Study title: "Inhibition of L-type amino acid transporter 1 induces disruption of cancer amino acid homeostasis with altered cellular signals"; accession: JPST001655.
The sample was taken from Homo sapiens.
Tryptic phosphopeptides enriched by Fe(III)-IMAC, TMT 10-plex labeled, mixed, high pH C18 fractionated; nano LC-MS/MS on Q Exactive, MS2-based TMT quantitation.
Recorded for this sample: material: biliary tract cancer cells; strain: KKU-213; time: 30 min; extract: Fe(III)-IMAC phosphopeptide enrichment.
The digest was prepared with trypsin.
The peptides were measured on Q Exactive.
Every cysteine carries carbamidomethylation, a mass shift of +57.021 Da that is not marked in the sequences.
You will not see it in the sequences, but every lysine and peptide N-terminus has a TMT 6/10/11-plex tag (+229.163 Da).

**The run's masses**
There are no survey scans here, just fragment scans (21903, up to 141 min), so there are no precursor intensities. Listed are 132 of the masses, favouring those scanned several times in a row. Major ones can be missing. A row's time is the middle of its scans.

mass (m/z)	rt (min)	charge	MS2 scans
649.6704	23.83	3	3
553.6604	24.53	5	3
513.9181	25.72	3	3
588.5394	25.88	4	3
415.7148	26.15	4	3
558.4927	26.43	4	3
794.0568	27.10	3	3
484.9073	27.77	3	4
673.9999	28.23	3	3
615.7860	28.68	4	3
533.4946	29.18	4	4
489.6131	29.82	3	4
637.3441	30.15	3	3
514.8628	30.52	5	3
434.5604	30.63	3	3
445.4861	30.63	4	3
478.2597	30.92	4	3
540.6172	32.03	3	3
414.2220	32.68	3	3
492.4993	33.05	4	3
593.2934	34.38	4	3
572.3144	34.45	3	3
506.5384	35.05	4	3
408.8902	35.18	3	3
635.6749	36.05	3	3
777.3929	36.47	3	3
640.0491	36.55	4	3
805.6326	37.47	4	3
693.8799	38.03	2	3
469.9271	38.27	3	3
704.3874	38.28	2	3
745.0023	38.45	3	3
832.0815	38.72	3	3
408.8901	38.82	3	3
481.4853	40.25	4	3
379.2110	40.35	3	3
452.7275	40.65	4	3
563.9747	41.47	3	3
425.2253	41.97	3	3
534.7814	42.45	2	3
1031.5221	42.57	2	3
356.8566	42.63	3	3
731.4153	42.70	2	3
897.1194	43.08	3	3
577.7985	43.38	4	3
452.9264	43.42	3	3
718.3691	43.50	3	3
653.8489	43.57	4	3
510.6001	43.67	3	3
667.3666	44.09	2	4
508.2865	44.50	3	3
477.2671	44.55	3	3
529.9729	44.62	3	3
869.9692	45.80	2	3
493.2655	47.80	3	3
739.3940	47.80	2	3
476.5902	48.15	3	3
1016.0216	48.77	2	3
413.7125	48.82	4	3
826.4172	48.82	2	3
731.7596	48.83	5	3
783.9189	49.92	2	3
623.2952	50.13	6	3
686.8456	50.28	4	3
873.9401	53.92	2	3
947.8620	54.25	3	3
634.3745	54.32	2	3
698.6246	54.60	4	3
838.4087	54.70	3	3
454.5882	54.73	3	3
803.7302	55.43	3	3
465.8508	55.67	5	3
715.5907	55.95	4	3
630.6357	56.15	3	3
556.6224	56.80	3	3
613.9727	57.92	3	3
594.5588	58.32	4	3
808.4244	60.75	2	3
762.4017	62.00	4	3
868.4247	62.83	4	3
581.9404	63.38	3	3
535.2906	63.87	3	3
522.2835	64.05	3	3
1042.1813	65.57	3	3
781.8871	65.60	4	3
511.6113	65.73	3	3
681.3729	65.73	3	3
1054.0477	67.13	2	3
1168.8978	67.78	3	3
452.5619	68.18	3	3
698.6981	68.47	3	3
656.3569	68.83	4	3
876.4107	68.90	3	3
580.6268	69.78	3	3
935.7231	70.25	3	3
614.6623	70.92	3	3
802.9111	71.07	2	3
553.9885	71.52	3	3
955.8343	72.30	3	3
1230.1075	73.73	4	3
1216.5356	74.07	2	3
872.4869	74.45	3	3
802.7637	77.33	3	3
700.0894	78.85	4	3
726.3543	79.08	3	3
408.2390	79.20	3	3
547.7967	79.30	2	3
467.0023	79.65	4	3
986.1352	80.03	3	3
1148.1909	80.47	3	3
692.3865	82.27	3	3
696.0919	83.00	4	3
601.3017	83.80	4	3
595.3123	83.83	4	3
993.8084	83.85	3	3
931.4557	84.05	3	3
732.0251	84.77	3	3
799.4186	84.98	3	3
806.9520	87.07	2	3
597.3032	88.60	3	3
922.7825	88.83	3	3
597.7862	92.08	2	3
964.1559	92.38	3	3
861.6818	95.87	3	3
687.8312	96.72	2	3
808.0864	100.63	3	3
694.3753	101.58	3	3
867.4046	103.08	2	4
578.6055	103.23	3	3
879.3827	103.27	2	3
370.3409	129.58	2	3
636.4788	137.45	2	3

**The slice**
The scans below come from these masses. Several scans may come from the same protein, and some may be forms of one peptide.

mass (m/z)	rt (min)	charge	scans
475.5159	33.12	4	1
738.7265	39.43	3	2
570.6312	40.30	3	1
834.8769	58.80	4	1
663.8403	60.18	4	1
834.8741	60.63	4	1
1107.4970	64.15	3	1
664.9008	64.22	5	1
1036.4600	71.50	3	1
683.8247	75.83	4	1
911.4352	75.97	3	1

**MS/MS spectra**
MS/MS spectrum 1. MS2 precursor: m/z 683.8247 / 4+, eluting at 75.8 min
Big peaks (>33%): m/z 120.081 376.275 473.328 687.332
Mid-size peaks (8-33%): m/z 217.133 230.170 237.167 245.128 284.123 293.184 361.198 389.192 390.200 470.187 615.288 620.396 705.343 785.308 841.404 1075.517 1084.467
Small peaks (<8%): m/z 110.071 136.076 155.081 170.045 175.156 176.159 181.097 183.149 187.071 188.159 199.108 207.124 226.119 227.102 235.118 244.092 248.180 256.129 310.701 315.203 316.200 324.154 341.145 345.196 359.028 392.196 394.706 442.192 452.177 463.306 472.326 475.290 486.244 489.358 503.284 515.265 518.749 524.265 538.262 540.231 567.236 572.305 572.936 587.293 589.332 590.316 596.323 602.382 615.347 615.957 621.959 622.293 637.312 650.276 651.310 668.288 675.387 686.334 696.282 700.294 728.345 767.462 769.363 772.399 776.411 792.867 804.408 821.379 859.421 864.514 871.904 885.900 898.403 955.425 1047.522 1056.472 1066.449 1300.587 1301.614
ID: CLS(+79.97)DPGPHPEPGEGEPFFPK
Reliability: confident
Alternatives: n/a
Ion assignments:
376.275 y1
473.328 y2
237.167 y2 2+
620.396 y3
310.701 y3 2+
767.462 y4
864.514 y5
590.316 y8 2+
390.200 b1
503.284 b2
785.308 b4
700.294 b10 2+
602.382 y3-H2O
572.305 b3-H3PO4
687.332 b4-H3PO4
841.404 b6-H3PO4
1075.517 b8-H3PO4
538.262 b8-H3PO4 2+
1301.614 b10-H3PO4
651.310 b10-H3PO4 2+
728.345 b12-H3PO4 2+
792.867 b13-H3PO4 2+
821.379 b14-H3PO4 2+
885.900 b15-H3PO4 2+
475.290 a2
155.081 internal PG
187.071 internal GE
199.108 internal PE-CO
207.124 internal PH-CO
217.133 internal PF-CO
227.102 internal PE
235.118 internal PH
244.092 internal GEG
245.128 internal PF
284.123 internal EPG
324.154 internal PEP
341.145 internal PGEG
389.192 internal PGPH
392.196 internal PFF
470.187 internal PGEGE
486.244 internal PGPHP
567.236 internal PEPGEG
615.288 internal PGPHPE
110.071 imm. H
120.081 imm. F
230.170 tag ion

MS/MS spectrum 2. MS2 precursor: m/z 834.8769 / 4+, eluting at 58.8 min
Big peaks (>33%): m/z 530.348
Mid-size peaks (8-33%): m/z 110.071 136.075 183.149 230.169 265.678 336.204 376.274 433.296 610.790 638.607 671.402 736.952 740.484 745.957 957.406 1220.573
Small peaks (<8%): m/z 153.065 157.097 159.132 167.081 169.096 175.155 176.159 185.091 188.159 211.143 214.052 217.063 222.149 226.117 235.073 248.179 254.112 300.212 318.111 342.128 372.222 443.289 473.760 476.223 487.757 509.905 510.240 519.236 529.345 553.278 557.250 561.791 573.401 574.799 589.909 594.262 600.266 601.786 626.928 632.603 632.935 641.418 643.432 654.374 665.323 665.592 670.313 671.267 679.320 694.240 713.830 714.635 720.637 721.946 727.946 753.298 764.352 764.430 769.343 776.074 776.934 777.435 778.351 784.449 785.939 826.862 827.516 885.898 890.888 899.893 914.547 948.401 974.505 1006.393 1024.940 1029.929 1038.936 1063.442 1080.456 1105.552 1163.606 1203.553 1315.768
ID: GRLDSSEMDHS(+79.97)ENEDYTM(+15.99)SSPLPGK
Reliability: confident
Alternatives: n/a
Ion assignments:
376.274 y1
433.296 y2
530.348 y3
265.678 y3 2+
643.432 y4
740.484 y5
827.516 y6
914.547 y7
443.289 b2
222.149 b2 2+
671.402 b4
336.204 b4 2+
974.505 b7
487.757 b7 2+
1105.552 b8
553.278 b8 2+
1220.573 b9
610.790 b9 2+
679.320 b10 2+
589.909 b13 3+
1006.393 b15 2+
671.267 b15 3+
654.374 b4-NH3
1203.553 b9-NH3
601.786 b9-H2O 2+
670.313 b10-H2O 2+
713.830 b11-H3PO4 2+
778.351 b12-H3PO4 2+
899.893 b14-H3PO4 2+
957.406 b15-H3PO4 2+
1038.936 b16-H3PO4 2+
157.097 internal SP-CO
167.081 internal SP-H2O
183.149 internal PL-CO
185.091 internal SP
211.143 internal PL
217.063 internal M(+15.99)S-H2O
235.073 internal M(+15.99)S
110.071 imm. H
136.075 imm. Y
230.169 tag ion

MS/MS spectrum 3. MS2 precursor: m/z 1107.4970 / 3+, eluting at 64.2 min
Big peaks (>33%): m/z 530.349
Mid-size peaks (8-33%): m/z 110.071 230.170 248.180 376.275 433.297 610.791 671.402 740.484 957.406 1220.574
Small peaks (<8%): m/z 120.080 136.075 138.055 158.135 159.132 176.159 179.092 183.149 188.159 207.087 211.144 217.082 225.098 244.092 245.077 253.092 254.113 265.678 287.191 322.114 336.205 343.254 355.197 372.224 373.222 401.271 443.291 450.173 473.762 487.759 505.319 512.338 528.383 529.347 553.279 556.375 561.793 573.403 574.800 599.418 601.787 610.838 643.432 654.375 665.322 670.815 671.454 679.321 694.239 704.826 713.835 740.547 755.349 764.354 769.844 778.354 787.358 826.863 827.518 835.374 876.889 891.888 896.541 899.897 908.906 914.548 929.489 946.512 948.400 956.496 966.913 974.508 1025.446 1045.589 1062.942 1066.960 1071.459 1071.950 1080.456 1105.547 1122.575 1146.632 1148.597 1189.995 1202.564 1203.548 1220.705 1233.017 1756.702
Relative to scan 2, the neutral mass is about 16.01 Da lighter. The peaks in common include that scan's y1, y2, y3, y3 2+, y4, y5, y6 and y7.
ID: GRLDSSEMDHS(+79.97)ENEDYTMSSPLPGK
Reliability: confident
Alternatives: n/a
Ion assignments:
376.275 y1
433.297 y2
530.349 y3
265.678 y3 2+
643.432 y4
740.484 y5
827.518 y6
914.548 y7
1045.589 y8
1146.632 y9
287.191 b1
443.291 b2
556.375 b3
671.402 b4
336.205 b4 2+
974.508 b7
487.759 b7 2+
1105.547 b8
553.279 b8 2+
1220.574 b9
610.791 b9 2+
679.321 b10 2+
512.338 y3-H2O
896.541 y7-H2O
654.375 b4-NH3
956.496 b7-H2O
1202.564 b9-H2O
1203.548 b9-NH3
601.787 b9-H2O 2+
713.835 b11-H3PO4 2+
778.354 b12-H3PO4 2+
835.374 b13-H3PO4 2+
899.897 b14-H3PO4 2+
957.406 b15-H3PO4 2+
528.383 a3
946.512 a7
183.149 internal PL-CO
211.144 internal PL
217.082 internal SE
225.098 internal DH-CO
244.092 internal EN
245.077 internal ED
253.092 internal DH
110.071 imm. H
136.075 imm. Y
230.170 tag ion

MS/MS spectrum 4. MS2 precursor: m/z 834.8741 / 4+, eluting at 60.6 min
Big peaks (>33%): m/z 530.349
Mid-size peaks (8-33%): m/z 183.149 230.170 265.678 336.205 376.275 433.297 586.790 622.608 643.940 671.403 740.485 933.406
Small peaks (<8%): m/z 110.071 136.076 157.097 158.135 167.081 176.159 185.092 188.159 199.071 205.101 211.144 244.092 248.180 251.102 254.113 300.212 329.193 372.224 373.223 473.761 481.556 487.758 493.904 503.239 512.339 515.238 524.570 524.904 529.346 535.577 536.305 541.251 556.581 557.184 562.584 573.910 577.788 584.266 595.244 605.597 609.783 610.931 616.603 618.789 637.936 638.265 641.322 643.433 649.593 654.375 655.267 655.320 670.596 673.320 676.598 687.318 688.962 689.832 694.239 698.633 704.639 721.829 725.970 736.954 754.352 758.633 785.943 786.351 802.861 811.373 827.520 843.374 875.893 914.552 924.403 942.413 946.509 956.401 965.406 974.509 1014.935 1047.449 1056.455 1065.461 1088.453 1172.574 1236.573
The same precursor as scan 2, but 2 min later. A modification may sit on another residue here, which would move the fragments between the two sites. Recurring here: that scan's y1, y2, y3, y3 2+, y4, y5, y6 and y7.
ID: GRLDSSEM(+15.99)DHS(+79.97)ENEDYTMSSPLPGK
Reliability: confident
Alternatives: n/a
Ion assignments:
376.275 y1
433.297 y2
530.349 y3
265.678 y3 2+
643.433 y4
740.485 y5
827.520 y6
914.552 y7
965.406 y23 3+
671.403 b4
336.205 b4 2+
974.509 b7
487.758 b7 2+
1236.573 b9
618.789 b9 2+
687.318 b10 2+
595.244 b13 3+
676.598 b15 3+
512.339 y3-H2O
654.375 b4-NH3
1172.574 b9-CH4SO
609.783 b9-H2O 2+
721.829 b11-H3PO4 2+
786.351 b12-H3PO4 2+
843.374 b13-H3PO4 2+
946.509 a7
157.097 internal SP-CO
167.081 internal SP-H2O
183.149 internal PL-CO
185.092 internal SP
211.144 internal PL
244.092 internal EN
110.071 imm. H
136.076 imm. Y
230.170 tag ion

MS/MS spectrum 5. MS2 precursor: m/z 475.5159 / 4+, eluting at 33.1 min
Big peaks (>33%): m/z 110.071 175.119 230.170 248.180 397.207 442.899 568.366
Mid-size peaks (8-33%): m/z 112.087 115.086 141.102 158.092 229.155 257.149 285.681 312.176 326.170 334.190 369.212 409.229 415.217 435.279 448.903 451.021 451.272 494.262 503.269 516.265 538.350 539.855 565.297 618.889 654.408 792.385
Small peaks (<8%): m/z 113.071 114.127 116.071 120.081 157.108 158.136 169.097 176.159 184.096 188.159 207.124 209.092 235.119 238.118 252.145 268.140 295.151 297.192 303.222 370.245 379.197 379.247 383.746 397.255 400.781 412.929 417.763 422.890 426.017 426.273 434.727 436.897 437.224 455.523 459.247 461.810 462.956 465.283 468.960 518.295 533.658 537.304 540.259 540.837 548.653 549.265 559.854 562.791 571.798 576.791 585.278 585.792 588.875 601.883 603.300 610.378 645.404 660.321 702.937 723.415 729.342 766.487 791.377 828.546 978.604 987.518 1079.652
ID: no reliable match

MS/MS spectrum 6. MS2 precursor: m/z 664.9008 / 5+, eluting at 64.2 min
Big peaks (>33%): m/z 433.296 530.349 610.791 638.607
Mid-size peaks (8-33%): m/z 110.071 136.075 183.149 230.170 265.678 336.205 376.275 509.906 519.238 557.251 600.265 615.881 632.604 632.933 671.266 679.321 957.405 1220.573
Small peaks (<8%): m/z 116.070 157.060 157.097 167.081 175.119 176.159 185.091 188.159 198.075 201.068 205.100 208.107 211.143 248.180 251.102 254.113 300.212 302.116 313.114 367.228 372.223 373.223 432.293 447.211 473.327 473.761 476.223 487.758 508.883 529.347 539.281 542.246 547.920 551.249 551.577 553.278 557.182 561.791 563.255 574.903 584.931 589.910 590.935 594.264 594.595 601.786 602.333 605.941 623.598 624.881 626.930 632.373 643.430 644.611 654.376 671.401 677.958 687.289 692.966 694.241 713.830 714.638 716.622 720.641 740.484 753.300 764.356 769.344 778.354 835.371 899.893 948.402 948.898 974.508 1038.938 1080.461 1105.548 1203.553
Same neutral mass as scan 3, in a different charge state and at about the same time. The peaks in common include scan 3's b9 2+, b10 2+, y1, y2, y3, y3 2+, y4 and y5.
ID: GRLDSSEMDHS(+79.97)ENEDYTMSSPLPGK
Reliability: confident
Alternatives: n/a
Ion assignments:
376.275 y1
433.296 y2
530.349 y3
265.678 y3 2+
643.430 y4
740.484 y5
671.401 b4
336.205 b4 2+
974.508 b7
487.758 b7 2+
1105.548 b8
553.278 b8 2+
1220.573 b9
610.791 b9 2+
679.321 b10 2+
508.883 b11 3+
589.910 b13 3+
671.266 b15 3+
654.376 b4-NH3
1203.553 b9-NH3
601.786 b9-H2O 2+
713.830 b11-H3PO4 2+
778.354 b12-H3PO4 2+
835.371 b13-H3PO4 2+
899.893 b14-H3PO4 2+
957.405 b15-H3PO4 2+
1038.938 b16-H3PO4 2+
157.097 internal SP-CO
167.081 internal SP-H2O
183.149 internal PL-CO
185.091 internal SP
211.143 internal PL
110.071 imm. H
136.075 imm. Y
230.170 tag ion

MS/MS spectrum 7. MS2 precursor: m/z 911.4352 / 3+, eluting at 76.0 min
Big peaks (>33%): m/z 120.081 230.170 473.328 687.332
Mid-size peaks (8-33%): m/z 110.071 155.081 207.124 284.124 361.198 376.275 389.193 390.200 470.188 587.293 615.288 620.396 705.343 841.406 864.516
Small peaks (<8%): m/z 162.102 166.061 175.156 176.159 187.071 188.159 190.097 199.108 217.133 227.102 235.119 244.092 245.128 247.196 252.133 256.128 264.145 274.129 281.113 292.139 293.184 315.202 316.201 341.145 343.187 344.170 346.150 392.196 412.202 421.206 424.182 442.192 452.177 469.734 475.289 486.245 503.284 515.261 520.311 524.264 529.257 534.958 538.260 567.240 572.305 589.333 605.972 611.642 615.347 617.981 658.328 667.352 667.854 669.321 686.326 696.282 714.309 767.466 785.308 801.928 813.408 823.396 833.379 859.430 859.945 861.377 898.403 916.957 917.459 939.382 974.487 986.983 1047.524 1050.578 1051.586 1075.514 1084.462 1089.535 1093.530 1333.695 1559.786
The same neutral mass as scan 1, at another charge and at about the same time. The peaks in common include that scan's b1, b2, b4, y1, y2, y3, y4 and y5.
ID: CLS(+79.97)DPGPHPEPGEGEPFFPK
Reliability: confident
Alternatives: n/a
Ion assignments:
376.275 y1
473.328 y2
620.396 y3
767.466 y4
864.516 y5
1050.578 y7
1333.695 y10
667.352 y10 2+
1559.786 y12
974.487 y16 2+
390.200 b1
503.284 b2
785.308 b4
939.382 b6
916.957 y15-H2O 2+
917.459 y15-NH3 2+
572.305 b3-H3PO4
687.332 b4-H3PO4
841.406 b6-H3PO4
1075.514 b8-H3PO4
538.260 b8-H3PO4 2+
475.289 a2
155.081 internal PG
187.071 internal GE
199.108 internal PE-CO
207.124 internal PH-CO
217.133 internal PF-CO
227.102 internal PE
235.119 internal PH
244.092 internal GEG
245.128 internal PF
252.133 internal PGP
284.124 internal EPG
292.139 internal GPH
341.145 internal PGEG
389.193 internal PGPH
392.196 internal PFF
470.188 internal PGEGE
486.245 internal PGPHP
567.240 internal PEPGEG
615.288 internal PGPHPE
110.071 imm. H
120.081 imm. F
230.170 tag ion
667.854 y10 2+ 13C
1051.586 y7 13C

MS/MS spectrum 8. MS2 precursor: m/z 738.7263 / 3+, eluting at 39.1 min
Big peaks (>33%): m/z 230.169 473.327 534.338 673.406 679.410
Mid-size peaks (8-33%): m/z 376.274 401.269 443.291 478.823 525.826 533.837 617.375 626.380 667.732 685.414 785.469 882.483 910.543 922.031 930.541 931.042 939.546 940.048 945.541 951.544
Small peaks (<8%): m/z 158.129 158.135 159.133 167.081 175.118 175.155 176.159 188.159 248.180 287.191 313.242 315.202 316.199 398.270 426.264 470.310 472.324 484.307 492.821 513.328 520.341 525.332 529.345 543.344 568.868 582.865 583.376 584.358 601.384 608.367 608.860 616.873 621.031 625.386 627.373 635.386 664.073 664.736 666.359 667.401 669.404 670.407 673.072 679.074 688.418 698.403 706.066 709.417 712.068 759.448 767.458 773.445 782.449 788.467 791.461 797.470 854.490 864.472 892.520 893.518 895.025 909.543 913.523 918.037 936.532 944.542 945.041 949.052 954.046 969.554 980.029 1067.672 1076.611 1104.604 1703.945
ID: GRPSKT(+79.97)PS(+79.97)PSQPK
Reliability: confident
Alternatives: n/a
Ion assignments:
376.274 y1
473.327 y2
601.384 y3
688.418 y4
785.469 y5
287.191 b1
443.291 b2
627.373 b4
492.821 b5 2+
583.376 y3-H2O
584.358 y3-NH3
670.407 y4-H2O
767.458 y5-H2O
854.490 y6-H3PO4
951.544 y7-H3PO4
426.264 b2-NH3
484.307 b5-NH3 2+
1067.672 b6-H3PO4
534.338 b6-H3PO4 2+
582.865 b7-H3PO4 2+
666.359 b8-H3PO4 2+
706.066 precursor-H3PO4 3+
230.169 tag ion

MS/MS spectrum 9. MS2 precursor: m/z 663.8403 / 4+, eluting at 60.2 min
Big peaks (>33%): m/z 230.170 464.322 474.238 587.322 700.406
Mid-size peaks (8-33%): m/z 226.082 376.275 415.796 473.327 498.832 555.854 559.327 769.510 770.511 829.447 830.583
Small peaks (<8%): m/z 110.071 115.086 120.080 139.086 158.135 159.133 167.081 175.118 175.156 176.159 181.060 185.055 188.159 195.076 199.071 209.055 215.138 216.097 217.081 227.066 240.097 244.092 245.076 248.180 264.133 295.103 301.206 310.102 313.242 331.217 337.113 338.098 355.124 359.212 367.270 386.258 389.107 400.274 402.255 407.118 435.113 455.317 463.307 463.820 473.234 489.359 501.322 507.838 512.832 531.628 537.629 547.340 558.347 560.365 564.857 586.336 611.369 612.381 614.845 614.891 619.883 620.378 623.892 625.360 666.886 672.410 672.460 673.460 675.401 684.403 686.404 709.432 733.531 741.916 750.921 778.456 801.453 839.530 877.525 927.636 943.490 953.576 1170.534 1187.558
ID: EDILENEDEQNS(+79.97)PPKK
Reliability: confident
Alternatives: n/a
Ion assignments:
376.275 y1
733.531 y2
367.270 y2 2+
830.583 y3
415.796 y3 2+
927.636 y4
464.322 y4 2+
359.212 b1
474.238 b2
587.322 b3
700.406 b4
829.447 b5
943.490 b6
1187.558 b8
498.832 y5-H3PO4 2+
555.854 y6-H3PO4 2+
619.883 y7-H3PO4 2+
684.403 y8-H3PO4 2+
741.916 y9-H3PO4 2+
1170.534 b8-NH3
331.217 a1
559.327 a3
672.410 a4
801.453 a5
216.097 internal EN-CO
217.081 internal ED-CO
226.082 internal EN-H2O
227.066 internal ED-H2O
244.092 internal EN
245.076 internal ED
455.317 internal PK
230.170 tag ion

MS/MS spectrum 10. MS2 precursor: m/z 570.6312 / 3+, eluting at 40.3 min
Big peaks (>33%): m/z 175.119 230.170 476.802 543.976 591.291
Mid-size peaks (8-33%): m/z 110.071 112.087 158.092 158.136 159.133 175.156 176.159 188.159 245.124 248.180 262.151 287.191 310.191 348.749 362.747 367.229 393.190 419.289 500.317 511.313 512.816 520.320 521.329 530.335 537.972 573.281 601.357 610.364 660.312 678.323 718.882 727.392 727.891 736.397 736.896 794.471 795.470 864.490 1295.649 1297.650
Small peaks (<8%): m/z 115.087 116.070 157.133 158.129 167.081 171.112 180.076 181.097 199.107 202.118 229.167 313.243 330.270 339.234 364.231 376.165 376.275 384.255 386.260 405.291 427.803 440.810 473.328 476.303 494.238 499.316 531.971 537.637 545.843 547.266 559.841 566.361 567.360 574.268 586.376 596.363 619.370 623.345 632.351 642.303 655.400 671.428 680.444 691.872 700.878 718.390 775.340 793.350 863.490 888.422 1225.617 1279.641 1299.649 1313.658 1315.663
ID: HKLDS(+79.97)PTMSR
Reliability: confident
Alternatives: n/a
Ion assignments:
175.119 y1
262.151 y2
393.190 y3
494.238 y4
591.291 y5
367.229 b1
362.747 b2 2+
419.289 b3 2+
476.802 b4 2+
158.092 y1-NH3
245.124 y2-NH3
376.165 y3-NH3
573.281 y5-H2O
574.268 y5-NH3
660.312 y6-H3PO4
775.340 y7-H3PO4
888.422 y8-H3PO4
623.345 y9-H3PO4 2+
511.313 b5-H3PO4 2+
559.841 b6-H3PO4 2+
610.364 b7-H3PO4 2+
339.234 a1
537.972 precursor-H3PO4 3+
586.376 internal KLD
110.071 imm. H
112.087 imm. R-NH3
230.170 tag ion

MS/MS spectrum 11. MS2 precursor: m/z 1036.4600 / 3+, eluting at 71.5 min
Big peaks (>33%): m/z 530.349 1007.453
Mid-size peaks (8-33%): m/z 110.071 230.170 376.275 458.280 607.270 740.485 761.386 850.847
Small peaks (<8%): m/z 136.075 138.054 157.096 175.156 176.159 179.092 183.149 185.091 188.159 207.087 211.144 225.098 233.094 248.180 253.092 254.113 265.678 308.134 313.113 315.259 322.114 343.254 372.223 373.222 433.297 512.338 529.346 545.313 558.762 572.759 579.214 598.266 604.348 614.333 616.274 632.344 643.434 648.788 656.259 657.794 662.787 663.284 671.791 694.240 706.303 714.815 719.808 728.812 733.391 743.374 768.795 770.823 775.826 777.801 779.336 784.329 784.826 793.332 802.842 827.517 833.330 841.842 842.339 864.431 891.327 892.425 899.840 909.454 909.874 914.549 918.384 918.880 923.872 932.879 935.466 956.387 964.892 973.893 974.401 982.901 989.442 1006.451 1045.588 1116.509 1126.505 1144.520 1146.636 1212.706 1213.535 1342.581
Against scan 6, this peptide measures about 213.11 Da lighter. Shared peaks include scan 6's y1, y2, y3, y3 2+, y4 and y5. Moved by the same mass, divided by the ion's charge: scan 6's b4 to 458.280 (b2 here), b7 to 761.386 (b5 here), b8 to 892.425 (b6 here), b9 to 1007.453 (b7 here), b10 2+ to 572.759 (b8 2+ here).
ID: LDSSEMDHS(+79.97)ENEDYTMSSPLPGK
Reliability: confident
Alternatives: n/a
Ion assignments:
376.275 y1
433.297 y2
530.349 y3
265.678 y3 2+
643.434 y4
740.485 y5
827.517 y6
914.549 y7
1045.588 y8
1146.636 y9
343.254 b1
458.280 b2
545.313 b3
632.344 b4
761.386 b5
892.425 b6
1007.453 b7
1144.520 b8
572.759 b8 2+
656.259 b9 2+
777.801 b11 2+
899.840 b13 2+
512.338 y3-H2O
614.333 b4-H2O
743.374 b5-H2O
989.442 b7-H2O
1126.505 b8-H2O
1213.535 b9-H3PO4
607.270 b9-H3PO4 2+
1342.581 b10-H3PO4
671.791 b10-H3PO4 2+
728.812 b11-H3PO4 2+
768.795 b11-H2O 2+
793.332 b12-H3PO4 2+
850.847 b13-H3PO4 2+
891.327 b13-NH3 2+
982.901 b15-H3PO4 2+
315.259 a1
604.348 a4
733.391 a5
864.431 a6
157.096 internal SP-CO
183.149 internal PL-CO
185.091 internal SP
211.144 internal PL
225.098 internal DH-CO
233.094 internal TM
253.092 internal DH
110.071 imm. H
136.075 imm. Y
230.170 tag ion

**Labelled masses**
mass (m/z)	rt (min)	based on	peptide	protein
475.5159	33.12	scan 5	unknown	-
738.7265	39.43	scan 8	GRPSKT(+79.97)PS(+79.97)PSQPK	PDS5B
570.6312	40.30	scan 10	HKLDS(+79.97)PTMSR	SLC9A1
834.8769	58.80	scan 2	GRLDSSEMDHS(+79.97)ENEDYTM(+15.99)SSPLPGK	PDS5B
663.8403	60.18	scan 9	EDILENEDEQNS(+79.97)PPKK	PDS5B
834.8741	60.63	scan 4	GRLDSSEM(+15.99)DHS(+79.97)ENEDYTMSSPLPGK	PDS5B
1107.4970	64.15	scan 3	GRLDSSEMDHS(+79.97)ENEDYTMSSPLPGK	PDS5B
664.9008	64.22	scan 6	GRLDSSEMDHS(+79.97)ENEDYTMSSPLPGK	PDS5B
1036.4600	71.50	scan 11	LDSSEMDHS(+79.97)ENEDYTMSSPLPGK	PDS5B
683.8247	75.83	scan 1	CLS(+79.97)DPGPHPEPGEGEPFFPK	SLC9A1
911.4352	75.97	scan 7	CLS(+79.97)DPGPHPEPGEGEPFFPK	SLC9A1

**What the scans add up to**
- Scans 1, 7 and 10: 2 peptides of Sodium/hydrogen exchanger 1 (SLC9A1, P19634). These scans cover residues 689-698 and 794-813 of its 815 residues.
- Scans 2, 3, 4, 6, 8, 9 and 11: 4 peptides of Sister chromatid cohesion protein PDS5 homolog B (PDS5B, Q9NTI5). These scans cover residues 1172-1196, 1272-1287 and 1376-1388 of its 1447 residues.